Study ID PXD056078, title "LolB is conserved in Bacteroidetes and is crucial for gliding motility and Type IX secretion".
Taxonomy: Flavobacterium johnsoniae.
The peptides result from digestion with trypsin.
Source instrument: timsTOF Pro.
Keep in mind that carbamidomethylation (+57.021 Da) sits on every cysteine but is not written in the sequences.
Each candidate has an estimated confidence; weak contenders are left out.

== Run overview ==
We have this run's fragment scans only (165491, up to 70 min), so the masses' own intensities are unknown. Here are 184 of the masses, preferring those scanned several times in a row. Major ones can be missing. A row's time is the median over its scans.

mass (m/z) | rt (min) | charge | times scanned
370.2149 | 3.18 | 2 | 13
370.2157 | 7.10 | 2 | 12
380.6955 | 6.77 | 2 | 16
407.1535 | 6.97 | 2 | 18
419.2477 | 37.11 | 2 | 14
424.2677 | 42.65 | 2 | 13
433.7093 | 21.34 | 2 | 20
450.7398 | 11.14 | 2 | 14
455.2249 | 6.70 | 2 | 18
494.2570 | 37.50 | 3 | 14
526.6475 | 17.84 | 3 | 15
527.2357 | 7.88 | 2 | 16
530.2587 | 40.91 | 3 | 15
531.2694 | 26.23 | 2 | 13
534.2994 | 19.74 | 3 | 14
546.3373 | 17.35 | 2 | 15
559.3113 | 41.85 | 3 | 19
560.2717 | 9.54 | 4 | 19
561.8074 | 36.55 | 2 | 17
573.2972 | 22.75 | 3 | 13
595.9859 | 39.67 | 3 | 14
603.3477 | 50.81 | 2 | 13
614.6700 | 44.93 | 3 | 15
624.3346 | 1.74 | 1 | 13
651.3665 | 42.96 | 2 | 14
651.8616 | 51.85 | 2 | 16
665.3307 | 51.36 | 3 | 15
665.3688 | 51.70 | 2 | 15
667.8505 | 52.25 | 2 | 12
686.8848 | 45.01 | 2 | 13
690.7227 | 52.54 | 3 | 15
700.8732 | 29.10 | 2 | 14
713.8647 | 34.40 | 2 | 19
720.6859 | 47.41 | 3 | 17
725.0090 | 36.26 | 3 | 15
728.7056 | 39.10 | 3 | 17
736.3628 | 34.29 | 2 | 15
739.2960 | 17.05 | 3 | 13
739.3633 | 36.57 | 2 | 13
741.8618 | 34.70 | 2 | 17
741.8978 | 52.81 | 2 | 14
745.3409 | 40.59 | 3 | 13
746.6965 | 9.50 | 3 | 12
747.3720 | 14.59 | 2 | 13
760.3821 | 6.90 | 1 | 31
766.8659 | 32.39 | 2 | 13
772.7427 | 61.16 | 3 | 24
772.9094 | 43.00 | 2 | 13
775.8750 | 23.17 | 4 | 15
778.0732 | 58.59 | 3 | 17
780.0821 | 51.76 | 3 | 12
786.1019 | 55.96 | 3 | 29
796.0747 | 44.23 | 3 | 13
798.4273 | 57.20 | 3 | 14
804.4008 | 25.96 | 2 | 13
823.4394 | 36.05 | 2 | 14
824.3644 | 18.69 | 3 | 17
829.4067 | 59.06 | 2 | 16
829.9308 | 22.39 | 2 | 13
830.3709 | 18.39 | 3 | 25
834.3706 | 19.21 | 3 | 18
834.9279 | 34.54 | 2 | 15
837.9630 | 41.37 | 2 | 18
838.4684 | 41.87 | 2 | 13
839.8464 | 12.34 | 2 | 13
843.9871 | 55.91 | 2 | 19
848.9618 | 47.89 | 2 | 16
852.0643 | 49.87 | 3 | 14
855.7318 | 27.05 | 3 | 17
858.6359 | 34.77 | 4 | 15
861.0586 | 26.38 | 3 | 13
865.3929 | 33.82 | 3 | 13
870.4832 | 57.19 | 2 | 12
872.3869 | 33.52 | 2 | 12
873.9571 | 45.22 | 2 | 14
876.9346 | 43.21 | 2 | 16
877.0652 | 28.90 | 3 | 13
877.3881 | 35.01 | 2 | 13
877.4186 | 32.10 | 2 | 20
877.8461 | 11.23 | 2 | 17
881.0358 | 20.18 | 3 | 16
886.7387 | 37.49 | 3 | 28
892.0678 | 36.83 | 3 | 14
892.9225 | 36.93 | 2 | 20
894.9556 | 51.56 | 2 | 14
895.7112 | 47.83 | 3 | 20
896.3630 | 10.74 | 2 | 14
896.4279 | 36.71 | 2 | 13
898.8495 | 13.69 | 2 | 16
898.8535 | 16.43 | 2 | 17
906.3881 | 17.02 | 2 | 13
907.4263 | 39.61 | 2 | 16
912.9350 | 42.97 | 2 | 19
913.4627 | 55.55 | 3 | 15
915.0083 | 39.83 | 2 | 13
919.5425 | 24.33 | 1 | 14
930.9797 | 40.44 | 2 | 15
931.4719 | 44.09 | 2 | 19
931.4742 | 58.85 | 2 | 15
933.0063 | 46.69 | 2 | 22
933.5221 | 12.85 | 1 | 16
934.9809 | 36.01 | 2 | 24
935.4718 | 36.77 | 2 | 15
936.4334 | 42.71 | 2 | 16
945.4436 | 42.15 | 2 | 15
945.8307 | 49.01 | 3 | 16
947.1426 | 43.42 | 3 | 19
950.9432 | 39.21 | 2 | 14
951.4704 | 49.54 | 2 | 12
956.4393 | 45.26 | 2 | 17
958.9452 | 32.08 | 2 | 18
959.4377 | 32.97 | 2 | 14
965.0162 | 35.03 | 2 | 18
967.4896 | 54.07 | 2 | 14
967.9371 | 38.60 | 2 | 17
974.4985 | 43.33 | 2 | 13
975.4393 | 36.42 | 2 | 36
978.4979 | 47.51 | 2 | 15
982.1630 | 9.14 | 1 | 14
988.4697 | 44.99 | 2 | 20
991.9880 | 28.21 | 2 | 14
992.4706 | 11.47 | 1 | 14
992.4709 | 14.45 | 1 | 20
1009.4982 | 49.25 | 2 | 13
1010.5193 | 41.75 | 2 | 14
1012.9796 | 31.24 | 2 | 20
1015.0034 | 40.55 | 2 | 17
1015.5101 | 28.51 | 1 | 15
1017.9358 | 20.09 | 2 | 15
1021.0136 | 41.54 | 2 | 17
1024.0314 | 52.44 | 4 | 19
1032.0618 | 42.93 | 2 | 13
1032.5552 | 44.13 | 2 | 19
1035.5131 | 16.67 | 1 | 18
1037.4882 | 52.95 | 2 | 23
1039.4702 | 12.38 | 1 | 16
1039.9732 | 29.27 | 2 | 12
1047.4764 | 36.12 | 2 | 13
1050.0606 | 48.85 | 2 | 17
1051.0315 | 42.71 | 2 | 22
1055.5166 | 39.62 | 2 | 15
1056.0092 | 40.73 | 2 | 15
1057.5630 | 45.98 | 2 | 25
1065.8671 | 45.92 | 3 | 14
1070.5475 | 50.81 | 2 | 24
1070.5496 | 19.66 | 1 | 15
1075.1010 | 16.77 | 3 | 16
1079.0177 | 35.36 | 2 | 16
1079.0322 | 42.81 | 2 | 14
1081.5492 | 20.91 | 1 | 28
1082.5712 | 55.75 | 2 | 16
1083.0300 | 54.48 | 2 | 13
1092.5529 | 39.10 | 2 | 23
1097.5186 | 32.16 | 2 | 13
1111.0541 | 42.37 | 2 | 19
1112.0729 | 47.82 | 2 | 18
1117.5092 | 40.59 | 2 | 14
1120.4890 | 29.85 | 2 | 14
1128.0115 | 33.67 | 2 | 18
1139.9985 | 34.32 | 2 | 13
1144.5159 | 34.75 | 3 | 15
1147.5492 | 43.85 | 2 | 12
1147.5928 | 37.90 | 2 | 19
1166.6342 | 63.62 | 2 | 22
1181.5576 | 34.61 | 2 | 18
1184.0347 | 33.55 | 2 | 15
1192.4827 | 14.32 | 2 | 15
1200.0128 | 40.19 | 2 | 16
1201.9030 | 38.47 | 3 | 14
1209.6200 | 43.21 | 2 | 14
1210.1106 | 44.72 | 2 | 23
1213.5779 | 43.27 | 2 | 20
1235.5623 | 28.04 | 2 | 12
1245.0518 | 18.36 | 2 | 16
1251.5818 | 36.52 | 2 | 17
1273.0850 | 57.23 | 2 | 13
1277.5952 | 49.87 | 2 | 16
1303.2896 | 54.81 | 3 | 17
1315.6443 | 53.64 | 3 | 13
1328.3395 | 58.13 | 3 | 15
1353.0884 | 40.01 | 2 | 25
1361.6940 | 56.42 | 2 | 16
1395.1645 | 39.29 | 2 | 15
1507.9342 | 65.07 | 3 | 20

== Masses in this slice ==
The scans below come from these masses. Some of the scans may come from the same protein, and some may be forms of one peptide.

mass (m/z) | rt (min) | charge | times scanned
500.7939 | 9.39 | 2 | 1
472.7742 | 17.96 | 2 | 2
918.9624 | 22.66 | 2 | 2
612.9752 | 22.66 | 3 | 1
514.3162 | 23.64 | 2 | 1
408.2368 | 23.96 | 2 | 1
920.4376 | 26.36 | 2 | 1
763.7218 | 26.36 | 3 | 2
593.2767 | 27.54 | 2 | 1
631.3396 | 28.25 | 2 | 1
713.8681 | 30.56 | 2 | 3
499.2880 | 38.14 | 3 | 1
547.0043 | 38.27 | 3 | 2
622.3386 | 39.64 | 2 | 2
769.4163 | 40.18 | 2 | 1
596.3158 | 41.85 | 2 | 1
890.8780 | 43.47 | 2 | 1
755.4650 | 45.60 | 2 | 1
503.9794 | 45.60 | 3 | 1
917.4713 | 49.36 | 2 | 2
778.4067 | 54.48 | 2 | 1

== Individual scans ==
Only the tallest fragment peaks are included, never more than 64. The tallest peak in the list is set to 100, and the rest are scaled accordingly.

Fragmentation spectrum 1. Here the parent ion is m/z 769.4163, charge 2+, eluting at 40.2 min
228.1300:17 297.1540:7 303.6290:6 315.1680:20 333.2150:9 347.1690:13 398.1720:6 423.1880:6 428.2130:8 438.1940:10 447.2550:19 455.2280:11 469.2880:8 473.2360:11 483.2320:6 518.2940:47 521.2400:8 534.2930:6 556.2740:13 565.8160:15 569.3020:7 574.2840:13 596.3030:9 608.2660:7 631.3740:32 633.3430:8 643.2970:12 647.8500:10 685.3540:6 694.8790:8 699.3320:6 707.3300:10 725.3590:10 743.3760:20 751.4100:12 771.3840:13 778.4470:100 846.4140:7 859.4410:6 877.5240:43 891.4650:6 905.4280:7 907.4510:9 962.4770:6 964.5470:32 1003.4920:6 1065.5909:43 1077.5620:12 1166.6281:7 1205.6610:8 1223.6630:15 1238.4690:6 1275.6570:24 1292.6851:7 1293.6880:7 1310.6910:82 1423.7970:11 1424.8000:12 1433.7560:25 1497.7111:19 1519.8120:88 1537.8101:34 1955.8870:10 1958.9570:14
Best candidate: NLSGTTSVFLANVSK
Match confidence: firm
Other contenders: none
Source protein: Prokaryotic RING finger family 4 (Fjoh_4747, A5FAM6)
Annotation: 333.2150 -> y3, 447.2550 -> y4, 518.2940 -> y5, 631.3740 -> y6, 778.4470 -> y7, 877.5240 -> y8, 964.5470 -> y9, 1065.5909 -> y10, 1166.6281 -> y11, 1223.6630 -> y12, 1310.6910 -> y13, 1423.7970 -> y14, 228.1300 -> b2, 315.1680 -> b3, 473.2360 -> b5, 574.2840 -> b6, 907.4510 -> b9, 1205.6610 -> y12-H2O, 1292.6851 -> y13-H2O, 1293.6880 -> y13-NH3, 297.1540 -> b3-H2O, 455.2280 -> b5-H2O, 556.2740 -> b6-H2O, 643.2970 -> b7-H2O, 1003.4920 -> b10-NH3, 1424.8000 -> y14+i

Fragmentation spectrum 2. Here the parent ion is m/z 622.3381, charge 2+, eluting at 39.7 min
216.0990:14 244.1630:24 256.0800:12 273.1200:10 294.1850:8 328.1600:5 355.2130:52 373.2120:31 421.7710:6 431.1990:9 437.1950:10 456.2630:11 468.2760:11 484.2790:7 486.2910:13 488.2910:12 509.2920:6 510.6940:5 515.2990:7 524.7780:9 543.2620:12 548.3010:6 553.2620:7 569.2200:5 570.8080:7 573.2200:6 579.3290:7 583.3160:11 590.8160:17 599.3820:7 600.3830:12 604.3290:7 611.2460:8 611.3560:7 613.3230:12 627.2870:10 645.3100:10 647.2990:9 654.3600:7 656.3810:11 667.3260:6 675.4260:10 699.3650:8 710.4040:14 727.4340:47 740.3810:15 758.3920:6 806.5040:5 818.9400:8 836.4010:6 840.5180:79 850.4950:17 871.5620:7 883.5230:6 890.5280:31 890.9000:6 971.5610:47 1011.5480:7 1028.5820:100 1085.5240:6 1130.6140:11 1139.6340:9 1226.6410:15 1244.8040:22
Best candidate: NTGMLQIIEPK
Match confidence: firm
Other contenders: none
Source protein: Prokaryotic RING finger family 4 (Fjoh_4747, A5FAM6)
Annotation: 244.1630 -> y2, 373.2120 -> y3, 486.2910 -> y4, 599.3820 -> y5, 727.4340 -> y6, 840.5180 -> y7, 971.5610 -> y8, 1028.5820 -> y9, 216.0990 -> b2, 273.1200 -> b3, 645.3100 -> b6, 758.3920 -> b7, 468.2760 -> y4-H2O, 710.4040 -> y6-NH3, 355.2130 -> y6-H2O(2+), 1011.5480 -> y9-NH3, 627.2870 -> b6-H2O, 740.3810 -> b7-H2O, 613.3230 -> precursor-H2O(2+), 484.2790 -> int(QIIE)

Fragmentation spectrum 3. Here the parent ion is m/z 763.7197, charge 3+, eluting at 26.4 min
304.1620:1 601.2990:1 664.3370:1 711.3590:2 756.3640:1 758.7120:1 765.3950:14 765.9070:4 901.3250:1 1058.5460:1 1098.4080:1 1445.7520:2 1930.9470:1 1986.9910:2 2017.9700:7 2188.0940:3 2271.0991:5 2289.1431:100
Best candidate: TGLSENKDSALDIEQVREER
Match confidence: good
Other contenders: none
Source protein: Mobilization protein (Fjoh_3591, A5FDV6)
Annotation: 304.1620 -> y2, 1058.5460 -> y8, 1930.9470 -> y16, 2017.9700 -> y17, 2188.0940 -> y19, 2289.1431 -> precursor

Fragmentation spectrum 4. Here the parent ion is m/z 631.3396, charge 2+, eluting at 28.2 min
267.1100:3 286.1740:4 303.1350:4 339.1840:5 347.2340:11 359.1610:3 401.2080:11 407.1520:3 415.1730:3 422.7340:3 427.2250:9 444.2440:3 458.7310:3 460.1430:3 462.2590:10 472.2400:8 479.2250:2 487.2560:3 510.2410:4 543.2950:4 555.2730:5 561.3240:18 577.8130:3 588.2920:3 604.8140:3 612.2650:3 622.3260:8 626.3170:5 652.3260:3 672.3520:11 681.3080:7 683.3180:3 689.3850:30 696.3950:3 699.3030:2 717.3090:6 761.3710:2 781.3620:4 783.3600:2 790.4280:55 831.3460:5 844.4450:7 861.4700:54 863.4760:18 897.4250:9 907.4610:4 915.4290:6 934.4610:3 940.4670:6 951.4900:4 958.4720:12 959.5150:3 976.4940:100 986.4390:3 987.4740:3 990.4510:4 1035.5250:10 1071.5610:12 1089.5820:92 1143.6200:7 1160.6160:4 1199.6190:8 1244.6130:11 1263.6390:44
Best candidate: TALDATQVDSLK
Match confidence: firm
Other contenders: none
Source protein: Prokaryotic RING finger family 4 (Fjoh_4747, A5FAM6)
Annotation: 347.2340 -> y3, 462.2590 -> y4, 561.3240 -> y5, 689.3850 -> y6, 790.4280 -> y7, 861.4700 -> y8, 976.4940 -> y9, 1089.5820 -> y10, 1160.6160 -> y11, 286.1740 -> b3, 401.2080 -> b4, 472.2400 -> b5, 915.4290 -> b9, 444.2440 -> y4-H2O, 672.3520 -> y6-NH3, 844.4450 -> y8-NH3, 958.4720 -> y9-H2O, 1071.5610 -> y10-H2O, 555.2730 -> b6-H2O, 897.4250 -> b9-H2O, 622.3260 -> precursor-H2O(2+)

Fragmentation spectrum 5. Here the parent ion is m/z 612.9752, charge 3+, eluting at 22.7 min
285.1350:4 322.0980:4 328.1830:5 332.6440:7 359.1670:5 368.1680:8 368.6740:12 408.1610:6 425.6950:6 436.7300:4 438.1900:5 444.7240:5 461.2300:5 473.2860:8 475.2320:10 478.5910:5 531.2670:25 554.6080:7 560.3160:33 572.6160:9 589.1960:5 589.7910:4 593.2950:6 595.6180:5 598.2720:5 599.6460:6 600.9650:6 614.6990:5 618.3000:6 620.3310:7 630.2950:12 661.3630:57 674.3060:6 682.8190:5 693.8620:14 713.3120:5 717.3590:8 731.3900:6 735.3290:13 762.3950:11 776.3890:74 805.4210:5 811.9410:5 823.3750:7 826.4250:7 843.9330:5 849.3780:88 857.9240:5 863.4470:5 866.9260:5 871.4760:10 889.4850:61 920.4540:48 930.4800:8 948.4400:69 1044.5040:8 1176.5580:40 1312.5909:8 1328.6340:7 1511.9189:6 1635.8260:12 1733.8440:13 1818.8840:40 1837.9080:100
Best candidate: NAQHFHNVLDTSVQAR
Match confidence: firm
Other contenders: none
Source protein: Prokaryotic RING finger family 4 (Fjoh_4747, A5FAM6)
Annotation: 473.2860 -> y4, 560.3160 -> y5, 661.3630 -> y6, 776.3890 -> y7, 889.4850 -> y8, 620.3310 -> y11(2+), 693.8620 -> y12(2+), 762.3950 -> y13(2+), 826.4250 -> y14(2+), 598.2720 -> b5, 735.3290 -> b6, 368.1680 -> b6(2+), 849.3780 -> b7, 948.4400 -> b8, 531.2670 -> b9(2+), 1176.5580 -> b10, 682.8190 -> b12(2+), 871.4760 -> y8-H2O, 436.7300 -> y8-NH3(2+), 359.1670 -> b6-H2O(2+), 1044.5040 -> b9-NH3, 630.2950 -> b11-H2O(2+), 674.3060 -> b12-NH3(2+), 823.3750 -> b15-NH3(2+), 920.4540 -> a8, 285.1350 -> int(HF)

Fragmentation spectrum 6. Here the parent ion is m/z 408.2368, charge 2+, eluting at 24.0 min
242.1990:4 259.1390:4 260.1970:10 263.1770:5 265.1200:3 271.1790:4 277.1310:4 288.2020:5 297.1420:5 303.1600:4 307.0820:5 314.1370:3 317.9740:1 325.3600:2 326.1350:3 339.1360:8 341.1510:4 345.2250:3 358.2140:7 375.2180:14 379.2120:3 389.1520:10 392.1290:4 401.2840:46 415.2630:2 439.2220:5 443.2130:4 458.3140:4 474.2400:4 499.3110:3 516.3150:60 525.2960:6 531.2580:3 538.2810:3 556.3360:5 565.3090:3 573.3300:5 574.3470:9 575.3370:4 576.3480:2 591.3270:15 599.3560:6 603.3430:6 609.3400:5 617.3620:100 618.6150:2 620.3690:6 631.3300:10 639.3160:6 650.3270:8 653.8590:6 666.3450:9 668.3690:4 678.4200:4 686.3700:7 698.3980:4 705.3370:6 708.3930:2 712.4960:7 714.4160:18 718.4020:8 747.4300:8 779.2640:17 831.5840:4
Best candidate: TPTDILR
Match confidence: good
Other contenders: none
Source protein: Prokaryotic RING finger family 4 (Fjoh_4747, A5FAM6)
Annotation: 288.2020 -> y2, 401.2840 -> y3, 516.3150 -> y4, 617.3620 -> y5, 714.4160 -> y6, 271.1790 -> y2-NH3, 599.3560 -> y5-H2O, 314.1370 -> int(PTD)

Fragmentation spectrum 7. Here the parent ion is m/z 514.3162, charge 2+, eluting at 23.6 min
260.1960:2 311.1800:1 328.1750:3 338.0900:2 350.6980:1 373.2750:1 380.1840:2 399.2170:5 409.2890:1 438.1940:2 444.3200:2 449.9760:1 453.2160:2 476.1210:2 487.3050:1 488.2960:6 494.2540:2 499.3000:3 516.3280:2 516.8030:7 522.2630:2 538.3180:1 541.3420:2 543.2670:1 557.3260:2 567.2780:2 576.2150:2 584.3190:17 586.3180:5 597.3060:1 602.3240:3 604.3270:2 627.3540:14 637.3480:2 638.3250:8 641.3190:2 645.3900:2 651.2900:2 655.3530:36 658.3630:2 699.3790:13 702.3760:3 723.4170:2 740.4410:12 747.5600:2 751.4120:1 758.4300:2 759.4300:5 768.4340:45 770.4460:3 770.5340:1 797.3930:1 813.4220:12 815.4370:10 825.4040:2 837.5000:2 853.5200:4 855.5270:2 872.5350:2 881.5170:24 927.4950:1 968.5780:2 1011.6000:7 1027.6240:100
Best candidate: RIEANALLK
Match confidence: firm
Other contenders: none
Source protein: Prokaryotic RING finger family 4 (Fjoh_4747, A5FAM6)
Annotation: 260.1960 -> y2, 373.2750 -> y3, 444.3200 -> y4, 758.4300 -> y7, 584.3190 -> b5, 655.3530 -> b6, 328.1750 -> b6(2+), 768.4340 -> b7, 881.5170 -> b8, 541.3420 -> y5-NH3, 740.4410 -> y7-H2O, 853.5200 -> y8-H2O, 567.2780 -> b5-NH3, 637.3480 -> b6-H2O, 638.3250 -> b6-NH3, 751.4120 -> b7-NH3, 627.3540 -> a6, 1027.6240 -> precursor

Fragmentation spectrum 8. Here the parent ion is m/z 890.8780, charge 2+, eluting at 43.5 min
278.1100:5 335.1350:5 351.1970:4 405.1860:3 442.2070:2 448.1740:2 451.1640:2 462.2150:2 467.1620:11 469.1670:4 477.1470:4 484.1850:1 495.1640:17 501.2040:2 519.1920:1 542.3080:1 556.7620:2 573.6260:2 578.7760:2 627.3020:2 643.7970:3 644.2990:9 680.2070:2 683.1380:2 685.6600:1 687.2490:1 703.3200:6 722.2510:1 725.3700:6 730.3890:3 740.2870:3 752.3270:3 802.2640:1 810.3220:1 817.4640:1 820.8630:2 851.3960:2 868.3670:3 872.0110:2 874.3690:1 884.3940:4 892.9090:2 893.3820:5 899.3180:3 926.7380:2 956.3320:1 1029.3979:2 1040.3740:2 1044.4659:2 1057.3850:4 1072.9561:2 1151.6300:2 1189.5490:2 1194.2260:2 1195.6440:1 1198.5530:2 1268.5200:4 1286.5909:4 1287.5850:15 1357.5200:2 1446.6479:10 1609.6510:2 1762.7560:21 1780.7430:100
Best candidate: YNGCPFCGTPFEFGK
Match confidence: firm
Other contenders: none
Source protein: Prokaryotic RING finger family 4 (Fjoh_4747, A5FAM6)
Annotation: 351.1970 -> y3, 627.3020 -> y5, 1189.5490 -> y10, 1286.5909 -> y11, 643.7970 -> y11(2+), 752.3270 -> y13(2+), 278.1100 -> b2, 335.1350 -> b3, 495.1640 -> b4, 899.3180 -> b7, 956.3320 -> b8, 1057.3850 -> b9, 477.1470 -> b4-H2O, 722.2510 -> b6-NH3, 1040.3740 -> b9-NH3, 1780.7430 -> precursor

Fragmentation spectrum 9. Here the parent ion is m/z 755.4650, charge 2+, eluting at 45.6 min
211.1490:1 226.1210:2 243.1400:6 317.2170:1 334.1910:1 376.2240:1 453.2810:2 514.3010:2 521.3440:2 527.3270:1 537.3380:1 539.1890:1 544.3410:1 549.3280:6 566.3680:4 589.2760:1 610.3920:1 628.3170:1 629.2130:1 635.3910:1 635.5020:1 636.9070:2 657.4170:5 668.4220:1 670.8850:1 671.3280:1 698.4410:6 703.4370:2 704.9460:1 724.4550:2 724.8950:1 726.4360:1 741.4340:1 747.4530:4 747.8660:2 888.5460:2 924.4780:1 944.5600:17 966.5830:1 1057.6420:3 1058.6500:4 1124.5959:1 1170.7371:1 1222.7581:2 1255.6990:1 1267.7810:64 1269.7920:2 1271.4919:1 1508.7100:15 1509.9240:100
Best candidate: NKPILGMVIINGLK
Match confidence: firm
Other contenders: none
Source protein: DUF2147 domain-containing protein (BKM63_14835, A0A1J7CQ59)
Annotation: 317.2170 -> y3, 544.3410 -> y5, 657.4170 -> y6, 944.5600 -> y9, 1057.6420 -> y10, 1170.7371 -> y11, 1267.7810 -> y12, 698.4410 -> y13(2+), 453.2810 -> b4, 566.3680 -> b5, 966.5830 -> b9, 527.3270 -> y5-NH3, 226.1210 -> b2-NH3, 1509.9240 -> precursor, 1058.6500 -> y10+i

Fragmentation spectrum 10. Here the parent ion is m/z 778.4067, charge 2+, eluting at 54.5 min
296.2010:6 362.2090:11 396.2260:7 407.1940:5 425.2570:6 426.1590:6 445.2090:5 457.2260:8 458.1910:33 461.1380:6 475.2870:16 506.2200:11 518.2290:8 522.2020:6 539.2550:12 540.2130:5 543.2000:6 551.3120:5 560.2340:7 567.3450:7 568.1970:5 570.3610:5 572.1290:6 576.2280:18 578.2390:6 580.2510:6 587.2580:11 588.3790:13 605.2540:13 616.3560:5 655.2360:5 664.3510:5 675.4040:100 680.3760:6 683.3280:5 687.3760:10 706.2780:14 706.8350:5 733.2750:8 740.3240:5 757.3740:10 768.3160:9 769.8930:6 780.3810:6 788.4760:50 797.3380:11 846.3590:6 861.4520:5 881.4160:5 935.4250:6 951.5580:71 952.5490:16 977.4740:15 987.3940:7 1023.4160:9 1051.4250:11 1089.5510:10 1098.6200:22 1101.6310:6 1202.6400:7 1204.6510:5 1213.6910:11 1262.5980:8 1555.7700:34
Best candidate: DLNDFYISLLQSK
Match confidence: firm
Other contenders: none
Source protein: Prokaryotic RING finger family 4 (Fjoh_4747, A5FAM6)
Annotation: 362.2090 -> y3, 475.2870 -> y4, 588.3790 -> y5, 675.4040 -> y6, 788.4760 -> y7, 951.5580 -> y8, 1098.6200 -> y9, 664.3510 -> y11(2+), 458.1910 -> b4, 605.2540 -> b5, 768.3160 -> b6, 881.4160 -> b7, 570.3610 -> y5-H2O, 740.3240 -> a6, 769.8930 -> precursor-NH3(2+), 539.2550 -> int(DFYI), 540.2130 -> int(NDFY)

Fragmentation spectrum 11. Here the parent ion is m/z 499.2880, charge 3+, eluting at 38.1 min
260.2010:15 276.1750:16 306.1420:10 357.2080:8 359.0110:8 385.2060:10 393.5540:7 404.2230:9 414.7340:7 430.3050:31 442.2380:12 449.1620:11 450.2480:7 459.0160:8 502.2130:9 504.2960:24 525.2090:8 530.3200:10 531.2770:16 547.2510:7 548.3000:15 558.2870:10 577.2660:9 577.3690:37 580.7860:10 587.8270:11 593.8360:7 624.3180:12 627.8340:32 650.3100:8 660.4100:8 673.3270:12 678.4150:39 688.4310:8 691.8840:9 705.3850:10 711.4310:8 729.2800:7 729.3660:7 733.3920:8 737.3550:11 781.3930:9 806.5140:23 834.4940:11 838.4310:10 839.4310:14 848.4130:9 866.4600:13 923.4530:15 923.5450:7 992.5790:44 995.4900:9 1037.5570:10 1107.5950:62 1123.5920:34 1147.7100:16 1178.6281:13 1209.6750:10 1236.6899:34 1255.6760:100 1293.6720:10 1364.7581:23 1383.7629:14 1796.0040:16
Best candidate: LKFDADKTFGLLK
Match confidence: firm
Other contenders: none
Source protein: Prokaryotic RING finger family 4 (Fjoh_4747, A5FAM6)
Annotation: 260.2010 -> y2, 430.3050 -> y4, 577.3690 -> y5, 678.4150 -> y6, 806.5140 -> y7, 992.5790 -> y9, 1107.5950 -> y10, 627.8340 -> y11(2+), 691.8840 -> y12(2+), 1123.5920 -> b10, 660.4100 -> y6-H2O, 1364.7581 -> y12-H2O, 558.2870 -> b5-NH3, 673.3270 -> b6-NH3, 306.1420 -> int(TFG)

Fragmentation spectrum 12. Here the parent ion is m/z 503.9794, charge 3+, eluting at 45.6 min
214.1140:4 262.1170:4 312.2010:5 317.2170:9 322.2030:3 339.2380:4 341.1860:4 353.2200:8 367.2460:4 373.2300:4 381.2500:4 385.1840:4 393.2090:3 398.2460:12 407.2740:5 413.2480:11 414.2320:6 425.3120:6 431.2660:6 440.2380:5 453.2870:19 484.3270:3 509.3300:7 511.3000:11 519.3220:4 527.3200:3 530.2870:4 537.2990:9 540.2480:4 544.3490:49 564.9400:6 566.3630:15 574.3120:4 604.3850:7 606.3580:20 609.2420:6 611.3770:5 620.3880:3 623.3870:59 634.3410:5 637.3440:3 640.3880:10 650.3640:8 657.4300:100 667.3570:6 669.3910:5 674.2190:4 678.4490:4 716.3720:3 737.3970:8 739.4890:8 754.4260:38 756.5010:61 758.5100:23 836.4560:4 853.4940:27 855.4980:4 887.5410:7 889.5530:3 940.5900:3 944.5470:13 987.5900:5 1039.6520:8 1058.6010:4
Same neutral mass as scan 9, in a different charge state and at about the same time. Shared peaks include scan 9's b4, b5, y3, y5, y6 and y9.
Best candidate: NKPILGMVIINGLK
Match confidence: firm
Other contenders: none
Source protein: DUF2147 domain-containing protein (BKM63_14835, A0A1J7CQ59)
Annotation: 317.2170 -> y3, 431.2660 -> y4, 544.3490 -> y5, 657.4300 -> y6, 756.5010 -> y7, 887.5410 -> y8, 944.5470 -> y9, 453.2870 -> b4, 566.3630 -> b5, 623.3870 -> b6, 312.2010 -> b6(2+), 754.4260 -> b7, 853.4940 -> b8, 413.2480 -> y4-H2O, 414.2320 -> y4-NH3, 527.3200 -> y5-NH3, 606.3580 -> b6-NH3, 737.3970 -> b7-NH3, 836.4560 -> b8-NH3, 339.2380 -> int(KPI), 381.2500 -> int(PILG)

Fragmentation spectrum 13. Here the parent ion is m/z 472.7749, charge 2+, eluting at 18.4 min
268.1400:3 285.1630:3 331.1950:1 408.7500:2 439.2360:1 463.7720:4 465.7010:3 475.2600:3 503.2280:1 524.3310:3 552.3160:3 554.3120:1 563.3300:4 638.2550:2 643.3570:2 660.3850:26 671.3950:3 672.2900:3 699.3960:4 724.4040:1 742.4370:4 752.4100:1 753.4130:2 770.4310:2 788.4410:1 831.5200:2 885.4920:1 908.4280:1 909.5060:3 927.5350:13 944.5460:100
Best candidate: QRPGLFAR
Match confidence: firm
Other contenders: none
Source protein: Prokaryotic RING finger family 4 (Fjoh_4747, A5FAM6)
Annotation: 563.3300 -> y5, 660.3850 -> y6, 408.7500 -> y7(2+), 285.1630 -> b2, 439.2360 -> b4, 552.3160 -> b5, 699.3960 -> b6, 770.4310 -> b7, 643.3570 -> y6-NH3, 268.1400 -> b2-NH3, 752.4100 -> b7-H2O, 753.4130 -> b7-NH3, 524.3310 -> a5, 671.3950 -> a6, 742.4370 -> a7, 463.7720 -> precursor-H2O(2+), 944.5460 -> precursor

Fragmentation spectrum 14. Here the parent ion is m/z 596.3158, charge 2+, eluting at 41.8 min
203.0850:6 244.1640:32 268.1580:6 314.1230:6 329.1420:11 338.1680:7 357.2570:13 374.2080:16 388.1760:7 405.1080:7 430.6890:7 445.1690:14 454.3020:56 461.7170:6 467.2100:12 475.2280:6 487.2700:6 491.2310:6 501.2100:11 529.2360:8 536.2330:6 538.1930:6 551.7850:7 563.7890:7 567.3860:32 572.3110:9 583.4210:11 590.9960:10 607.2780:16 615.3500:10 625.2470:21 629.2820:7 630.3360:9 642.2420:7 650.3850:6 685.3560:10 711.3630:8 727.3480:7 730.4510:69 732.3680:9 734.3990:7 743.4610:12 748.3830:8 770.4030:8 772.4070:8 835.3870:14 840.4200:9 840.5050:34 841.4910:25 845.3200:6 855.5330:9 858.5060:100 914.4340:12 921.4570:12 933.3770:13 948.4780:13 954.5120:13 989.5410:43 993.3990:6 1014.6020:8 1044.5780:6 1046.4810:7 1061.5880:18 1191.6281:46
Best candidate: MAMQYLPLPK
Match confidence: firm
Other contenders: none
Source protein: Prokaryotic RING finger family 4 (Fjoh_4747, A5FAM6)
Annotation: 244.1640 -> y2, 454.3020 -> y4, 567.3860 -> y5, 730.4510 -> y6, 858.5060 -> y7, 989.5410 -> y8, 203.0850 -> b2, 625.2470 -> b5, 835.3870 -> b7, 948.4780 -> b8, 841.4910 -> y7-NH3, 1191.6281 -> precursor, 374.2080 -> int(YLP)

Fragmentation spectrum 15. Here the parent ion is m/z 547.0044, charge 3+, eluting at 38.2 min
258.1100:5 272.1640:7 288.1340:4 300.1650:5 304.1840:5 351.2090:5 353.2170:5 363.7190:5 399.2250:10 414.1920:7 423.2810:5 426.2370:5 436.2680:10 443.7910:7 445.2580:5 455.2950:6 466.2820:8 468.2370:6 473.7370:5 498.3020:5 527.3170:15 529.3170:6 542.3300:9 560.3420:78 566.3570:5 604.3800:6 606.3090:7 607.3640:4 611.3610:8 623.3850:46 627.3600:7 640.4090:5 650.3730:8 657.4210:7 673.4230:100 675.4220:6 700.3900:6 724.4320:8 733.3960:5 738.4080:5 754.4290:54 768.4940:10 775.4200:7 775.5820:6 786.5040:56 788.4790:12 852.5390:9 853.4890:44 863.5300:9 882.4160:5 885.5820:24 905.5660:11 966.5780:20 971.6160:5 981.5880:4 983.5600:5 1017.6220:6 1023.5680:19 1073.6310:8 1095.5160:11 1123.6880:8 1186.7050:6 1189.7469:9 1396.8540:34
Best candidate: NKPILGMVIIN(+0.98)GLKK
Match confidence: tentative
Other contenders: none
Source protein: DUF2147 domain-containing protein (BKM63_14835, A0A1J7CQ59), if the peptide is right
Annotation: 560.3420 -> y5, 673.4230 -> y6, 786.5040 -> y7, 885.5820 -> y8, 1073.6310 -> y10, 1186.7050 -> y11, 1396.8540 -> y13, 566.3570 -> b5, 623.3850 -> b6, 754.4290 -> b7, 853.4890 -> b8, 966.5780 -> b9, 272.1640 -> y5-NH3(2+), 288.1340 -> int(GMV), 399.2250 -> int(IIN(+0.98)G)

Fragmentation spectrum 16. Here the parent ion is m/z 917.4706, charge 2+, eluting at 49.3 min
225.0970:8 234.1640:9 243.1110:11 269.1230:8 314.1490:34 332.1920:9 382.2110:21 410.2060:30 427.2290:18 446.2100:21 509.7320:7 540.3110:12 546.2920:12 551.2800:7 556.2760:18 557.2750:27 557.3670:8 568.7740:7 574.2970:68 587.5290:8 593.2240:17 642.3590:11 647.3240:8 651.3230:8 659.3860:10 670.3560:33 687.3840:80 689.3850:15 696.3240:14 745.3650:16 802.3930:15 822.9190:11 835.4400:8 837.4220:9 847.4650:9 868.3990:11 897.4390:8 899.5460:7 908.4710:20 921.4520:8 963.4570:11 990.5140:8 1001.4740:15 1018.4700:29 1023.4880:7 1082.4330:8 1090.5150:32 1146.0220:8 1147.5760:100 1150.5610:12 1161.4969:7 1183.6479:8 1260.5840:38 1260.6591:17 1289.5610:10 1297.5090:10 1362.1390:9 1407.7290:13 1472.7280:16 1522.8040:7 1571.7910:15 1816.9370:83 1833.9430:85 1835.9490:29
Best candidate: QNAIFIPSEMITNDIK
Match confidence: good
Other contenders: none
Source protein: Prokaryotic RING finger family 4 (Fjoh_4747, A5FAM6)
Annotation: 1147.5760 -> y10, 1260.6591 -> y11, 1407.7290 -> y12, 243.1110 -> b2, 314.1490 -> b3, 427.2290 -> b4, 574.2970 -> b5, 687.3840 -> b6, 225.0970 -> b2-H2O, 410.2060 -> b4-NH3, 557.2750 -> b5-NH3, 670.3560 -> b6-NH3, 908.4710 -> precursor-H2O(2+), 1833.9430 -> precursor

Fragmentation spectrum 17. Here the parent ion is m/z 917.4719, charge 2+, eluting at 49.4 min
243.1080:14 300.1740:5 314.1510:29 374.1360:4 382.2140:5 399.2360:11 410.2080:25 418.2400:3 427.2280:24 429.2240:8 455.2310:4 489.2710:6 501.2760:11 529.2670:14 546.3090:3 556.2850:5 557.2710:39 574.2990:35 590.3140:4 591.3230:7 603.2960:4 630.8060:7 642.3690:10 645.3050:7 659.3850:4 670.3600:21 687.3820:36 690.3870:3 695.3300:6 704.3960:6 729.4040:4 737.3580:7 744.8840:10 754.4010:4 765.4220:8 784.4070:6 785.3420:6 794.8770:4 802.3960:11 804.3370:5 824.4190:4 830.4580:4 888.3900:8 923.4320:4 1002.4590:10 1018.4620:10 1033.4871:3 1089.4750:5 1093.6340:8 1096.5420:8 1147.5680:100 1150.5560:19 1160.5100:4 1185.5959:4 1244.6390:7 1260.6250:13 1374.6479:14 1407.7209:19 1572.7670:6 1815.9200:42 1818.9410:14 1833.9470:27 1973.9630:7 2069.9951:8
Same precursor as scan 16 and at about the same time. The peaks in common include that scan's b2, b3, b4, b5, b6, y10 and y12.
Best candidate: QNAIFIPSEMITNDIK
Match confidence: good
Other contenders: none
Source protein: Prokaryotic RING finger family 4 (Fjoh_4747, A5FAM6)
Annotation: 489.2710 -> y4, 590.3140 -> y5, 1147.5680 -> y10, 1407.7209 -> y12, 243.1080 -> b2, 314.1510 -> b3, 427.2280 -> b4, 574.2990 -> b5, 687.3820 -> b6, 1244.6390 -> b11, 1033.4871 -> y9-NH3, 410.2080 -> b4-NH3, 556.2850 -> b5-H2O, 557.2710 -> b5-NH3, 670.3600 -> b6-NH3, 399.2360 -> a4, 659.3850 -> a6, 1833.9470 -> precursor

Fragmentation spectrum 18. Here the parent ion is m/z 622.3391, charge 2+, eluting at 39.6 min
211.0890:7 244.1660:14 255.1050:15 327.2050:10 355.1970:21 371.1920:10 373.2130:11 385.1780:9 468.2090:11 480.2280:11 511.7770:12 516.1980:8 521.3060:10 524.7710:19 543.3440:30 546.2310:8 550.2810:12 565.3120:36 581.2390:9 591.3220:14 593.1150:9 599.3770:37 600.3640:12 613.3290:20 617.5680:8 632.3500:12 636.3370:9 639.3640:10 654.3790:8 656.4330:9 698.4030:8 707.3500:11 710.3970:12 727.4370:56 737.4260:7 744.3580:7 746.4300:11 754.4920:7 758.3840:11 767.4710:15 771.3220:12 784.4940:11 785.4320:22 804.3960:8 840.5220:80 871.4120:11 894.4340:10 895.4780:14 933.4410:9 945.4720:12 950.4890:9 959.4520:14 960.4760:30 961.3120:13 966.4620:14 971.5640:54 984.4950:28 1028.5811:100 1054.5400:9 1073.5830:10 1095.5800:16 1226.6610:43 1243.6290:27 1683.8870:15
The same precursor as scan 2 and at about the same time. Recurring here: that scan's b7, y2, y3, y5, y6, y7, y8 and y9.
Best candidate: NTGMLQIIEPK
Match confidence: firm
Other contenders: none
Source protein: Prokaryotic RING finger family 4 (Fjoh_4747, A5FAM6)
Annotation: 244.1660 -> y2, 373.2130 -> y3, 599.3770 -> y5, 727.4370 -> y6, 840.5220 -> y7, 971.5640 -> y8, 1028.5811 -> y9, 565.3120 -> y10(2+), 758.3840 -> b7, 355.1970 -> y3-H2O, 255.1050 -> b3-H2O, 613.3290 -> precursor-H2O(2+)

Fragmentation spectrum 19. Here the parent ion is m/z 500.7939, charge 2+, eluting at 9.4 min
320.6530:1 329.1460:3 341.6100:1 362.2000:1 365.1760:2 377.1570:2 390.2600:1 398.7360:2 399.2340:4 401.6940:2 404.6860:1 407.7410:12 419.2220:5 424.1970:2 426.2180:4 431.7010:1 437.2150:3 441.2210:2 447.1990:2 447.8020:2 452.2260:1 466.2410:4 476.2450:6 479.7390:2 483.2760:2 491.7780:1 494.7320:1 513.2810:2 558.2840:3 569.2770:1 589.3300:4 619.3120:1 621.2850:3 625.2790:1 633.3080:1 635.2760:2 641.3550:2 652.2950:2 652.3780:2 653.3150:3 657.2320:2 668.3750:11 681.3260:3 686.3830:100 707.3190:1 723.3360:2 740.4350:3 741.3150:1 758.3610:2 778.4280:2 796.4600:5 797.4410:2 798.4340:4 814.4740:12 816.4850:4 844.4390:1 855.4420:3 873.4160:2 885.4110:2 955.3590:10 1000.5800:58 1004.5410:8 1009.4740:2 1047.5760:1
Best candidate: SVKPLGGTNK
Match confidence: firm
Other contenders: none
Source protein: Prokaryotic RING finger family 4 (Fjoh_4747, A5FAM6)
Annotation: 362.2000 -> y3, 419.2220 -> y4, 476.2450 -> y5, 589.3300 -> y6, 686.3830 -> y7, 814.4740 -> y8, 407.7410 -> y8(2+), 740.4350 -> b8, 668.3750 -> y7-H2O, 796.4600 -> y8-H2O, 797.4410 -> y8-NH3, 398.7360 -> y8-H2O(2+), 399.2340 -> y8-NH3(2+), 491.7780 -> precursor-H2O(2+), 1000.5800 -> precursor

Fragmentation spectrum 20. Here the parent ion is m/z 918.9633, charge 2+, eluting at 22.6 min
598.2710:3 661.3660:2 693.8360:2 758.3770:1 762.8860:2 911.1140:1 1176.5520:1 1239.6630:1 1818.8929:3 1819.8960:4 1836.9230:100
The same neutral mass as scan 5, in a different charge state and at about the same time. Recurring here: that scan's b5, b10 and y6.
Best candidate: NAQHFHNVLDTSVQAR
Match confidence: tentative
Other contenders: none
Source protein: Prokaryotic RING finger family 4 (Fjoh_4747, A5FAM6), if the peptide is right
Annotation: 661.3660 -> y6, 1239.6630 -> y11, 598.2710 -> b5, 1176.5520 -> b10, 758.3770 -> y7-H2O

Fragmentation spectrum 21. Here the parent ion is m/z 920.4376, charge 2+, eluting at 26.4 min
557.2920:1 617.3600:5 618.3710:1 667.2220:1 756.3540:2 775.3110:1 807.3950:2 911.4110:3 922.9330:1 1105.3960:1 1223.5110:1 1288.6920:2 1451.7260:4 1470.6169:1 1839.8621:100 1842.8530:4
Best candidate: DGSEYN(+0.98)GGTILDPTSGKK
Match confidence: tentative
Other contenders: none
Source protein: DUF2147 domain-containing protein (BKM63_14835, A0A1J7CQ59), if the peptide is right
Annotation: 617.3600 -> y6, 1288.6920 -> y13, 1451.7260 -> y14, 667.2220 -> b6, 1223.5110 -> b12, 911.4110 -> precursor-H2O(2+), 1839.8621 -> precursor

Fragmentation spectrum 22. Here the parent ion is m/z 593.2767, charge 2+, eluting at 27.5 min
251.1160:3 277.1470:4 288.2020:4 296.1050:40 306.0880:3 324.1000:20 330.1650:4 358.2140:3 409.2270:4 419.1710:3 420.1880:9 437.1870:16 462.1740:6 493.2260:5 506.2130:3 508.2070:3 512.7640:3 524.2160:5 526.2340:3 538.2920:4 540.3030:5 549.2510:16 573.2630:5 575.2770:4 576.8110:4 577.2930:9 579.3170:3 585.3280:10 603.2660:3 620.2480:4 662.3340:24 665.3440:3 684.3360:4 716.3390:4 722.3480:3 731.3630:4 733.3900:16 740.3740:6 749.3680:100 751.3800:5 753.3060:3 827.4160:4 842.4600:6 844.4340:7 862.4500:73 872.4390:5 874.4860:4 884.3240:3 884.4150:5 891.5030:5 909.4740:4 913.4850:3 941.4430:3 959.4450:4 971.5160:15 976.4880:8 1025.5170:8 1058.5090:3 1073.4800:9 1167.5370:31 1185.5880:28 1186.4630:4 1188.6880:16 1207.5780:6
Best candidate: CYISLESADK
Match confidence: firm
Other contenders: none
Source protein: DUF2147 domain-containing protein (BKM63_14835, A0A1J7CQ59)
Annotation: 549.2510 -> y5, 662.3340 -> y6, 749.3680 -> y7, 862.4500 -> y8, 1025.5170 -> y9, 324.1000 -> b2, 437.1870 -> b3, 524.2160 -> b4, 731.3630 -> y7-H2O, 844.4340 -> y8-H2O, 306.0880 -> b2-H2O, 419.1710 -> b3-H2O, 296.1050 -> a2, 330.1650 -> int(SLE)

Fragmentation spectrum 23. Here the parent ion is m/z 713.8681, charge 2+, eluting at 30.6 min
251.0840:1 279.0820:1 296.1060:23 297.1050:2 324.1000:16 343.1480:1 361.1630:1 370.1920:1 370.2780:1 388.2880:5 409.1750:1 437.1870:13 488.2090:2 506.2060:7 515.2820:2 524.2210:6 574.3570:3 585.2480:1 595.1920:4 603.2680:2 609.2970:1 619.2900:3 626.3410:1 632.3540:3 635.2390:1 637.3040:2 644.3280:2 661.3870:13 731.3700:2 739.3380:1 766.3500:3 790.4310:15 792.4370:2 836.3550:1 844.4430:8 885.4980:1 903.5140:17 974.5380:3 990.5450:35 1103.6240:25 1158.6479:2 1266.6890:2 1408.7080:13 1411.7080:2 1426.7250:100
Compared with scan 22, this peptide measures about 241.18 Da heavier. Shared peaks include that scan's b2, b3 and b4. Shifted by that mass: that scan's y5 to 790.4310 (y7 here), y6 to 903.5140 (y8 here), y7 to 990.5450 (y9 here), y8 to 1103.6240 (y10 here), y9 to 1266.6890 (y11 here).
Best candidate: CYISLESADKLK
Match confidence: firm
Other contenders: none
Source protein: DUF2147 domain-containing protein (BKM63_14835, A0A1J7CQ59)
Annotation: 388.2880 -> y3, 574.3570 -> y5, 661.3870 -> y6, 790.4310 -> y7, 903.5140 -> y8, 990.5450 -> y9, 1103.6240 -> y10, 1266.6890 -> y11, 324.1000 -> b2, 437.1870 -> b3, 524.2210 -> b4, 637.3040 -> b5, 766.3500 -> b6, 370.2780 -> y3-H2O, 885.4980 -> y8-H2O, 506.2060 -> b4-H2O, 619.2900 -> b5-H2O, 296.1060 -> a2, 1426.7250 -> precursor

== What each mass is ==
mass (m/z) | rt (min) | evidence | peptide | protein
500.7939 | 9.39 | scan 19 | SVKPLGGTNK | Prokaryotic RING finger family 4 (A5FAM6)
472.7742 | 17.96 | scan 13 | QRPGLFAR | Prokaryotic RING finger family 4 (A5FAM6)
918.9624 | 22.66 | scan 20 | NAQHFHNVLDTSVQAR (uncertain) | Prokaryotic RING finger family 4 (A5FAM6), if the peptide is right
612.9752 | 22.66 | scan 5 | NAQHFHNVLDTSVQAR | Prokaryotic RING finger family 4 (A5FAM6)
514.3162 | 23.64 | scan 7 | RIEANALLK | Prokaryotic RING finger family 4 (A5FAM6)
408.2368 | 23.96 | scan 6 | TPTDILR | Prokaryotic RING finger family 4 (A5FAM6)
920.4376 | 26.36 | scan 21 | DGSEYN(+0.98)GGTILDPTSGKK (uncertain) | DUF2147 domain-containing protein (A0A1J7CQ59), if the peptide is right
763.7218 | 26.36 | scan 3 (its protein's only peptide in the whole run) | TGLSENKDSALDIEQVREER | Mobilization protein (A5FDV6) (rests on one peptide)
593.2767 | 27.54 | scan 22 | CYISLESADK | DUF2147 domain-containing protein (A0A1J7CQ59)
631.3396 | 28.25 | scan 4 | TALDATQVDSLK | Prokaryotic RING finger family 4 (A5FAM6)
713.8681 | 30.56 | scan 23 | CYISLESADKLK | DUF2147 domain-containing protein (A0A1J7CQ59)
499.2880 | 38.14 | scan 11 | LKFDADKTFGLLK | Prokaryotic RING finger family 4 (A5FAM6)
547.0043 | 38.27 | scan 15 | NKPILGMVIIN(+0.98)GLKK (only a guess) | DUF2147 domain-containing protein (A0A1J7CQ59), if the peptide is right
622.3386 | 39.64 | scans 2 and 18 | NTGMLQIIEPK | Prokaryotic RING finger family 4 (A5FAM6)
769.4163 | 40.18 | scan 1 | NLSGTTSVFLANVSK | Prokaryotic RING finger family 4 (A5FAM6)
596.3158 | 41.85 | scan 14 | MAMQYLPLPK | Prokaryotic RING finger family 4 (A5FAM6)
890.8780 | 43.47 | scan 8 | YNGCPFCGTPFEFGK | Prokaryotic RING finger family 4 (A5FAM6)
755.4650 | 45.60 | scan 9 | NKPILGMVIINGLK | DUF2147 domain-containing protein (A0A1J7CQ59)
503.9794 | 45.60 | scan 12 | NKPILGMVIINGLK | DUF2147 domain-containing protein (A0A1J7CQ59)
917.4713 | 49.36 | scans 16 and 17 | QNAIFIPSEMITNDIK | Prokaryotic RING finger family 4 (A5FAM6)
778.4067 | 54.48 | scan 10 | DLNDFYISLLQSK | Prokaryotic RING finger family 4 (A5FAM6)

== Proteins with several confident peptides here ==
- Scans 1, 2, 4, 5, 6, 7, 8, 10, 11, 13, 14, 16, 17, 18 and 19: 13 peptides of Prokaryotic RING finger family 4 (Fjoh_4747, A5FAM6). These scans cover residues 13-43, 132-146, 166-200, 231-237, 243-253, 262-277, 366-386 and 434-452 of its 746 residues. Scan 20 may belong here too.
- Scans 9, 12, 22 and 23: 3 peptides of DUF2147 domain-containing protein (BKM63_14835, A0A1J7CQ59). These scans cover residues 75-88 and 110-121 of its 142 residues. Scans 15 and 21 may belong here too.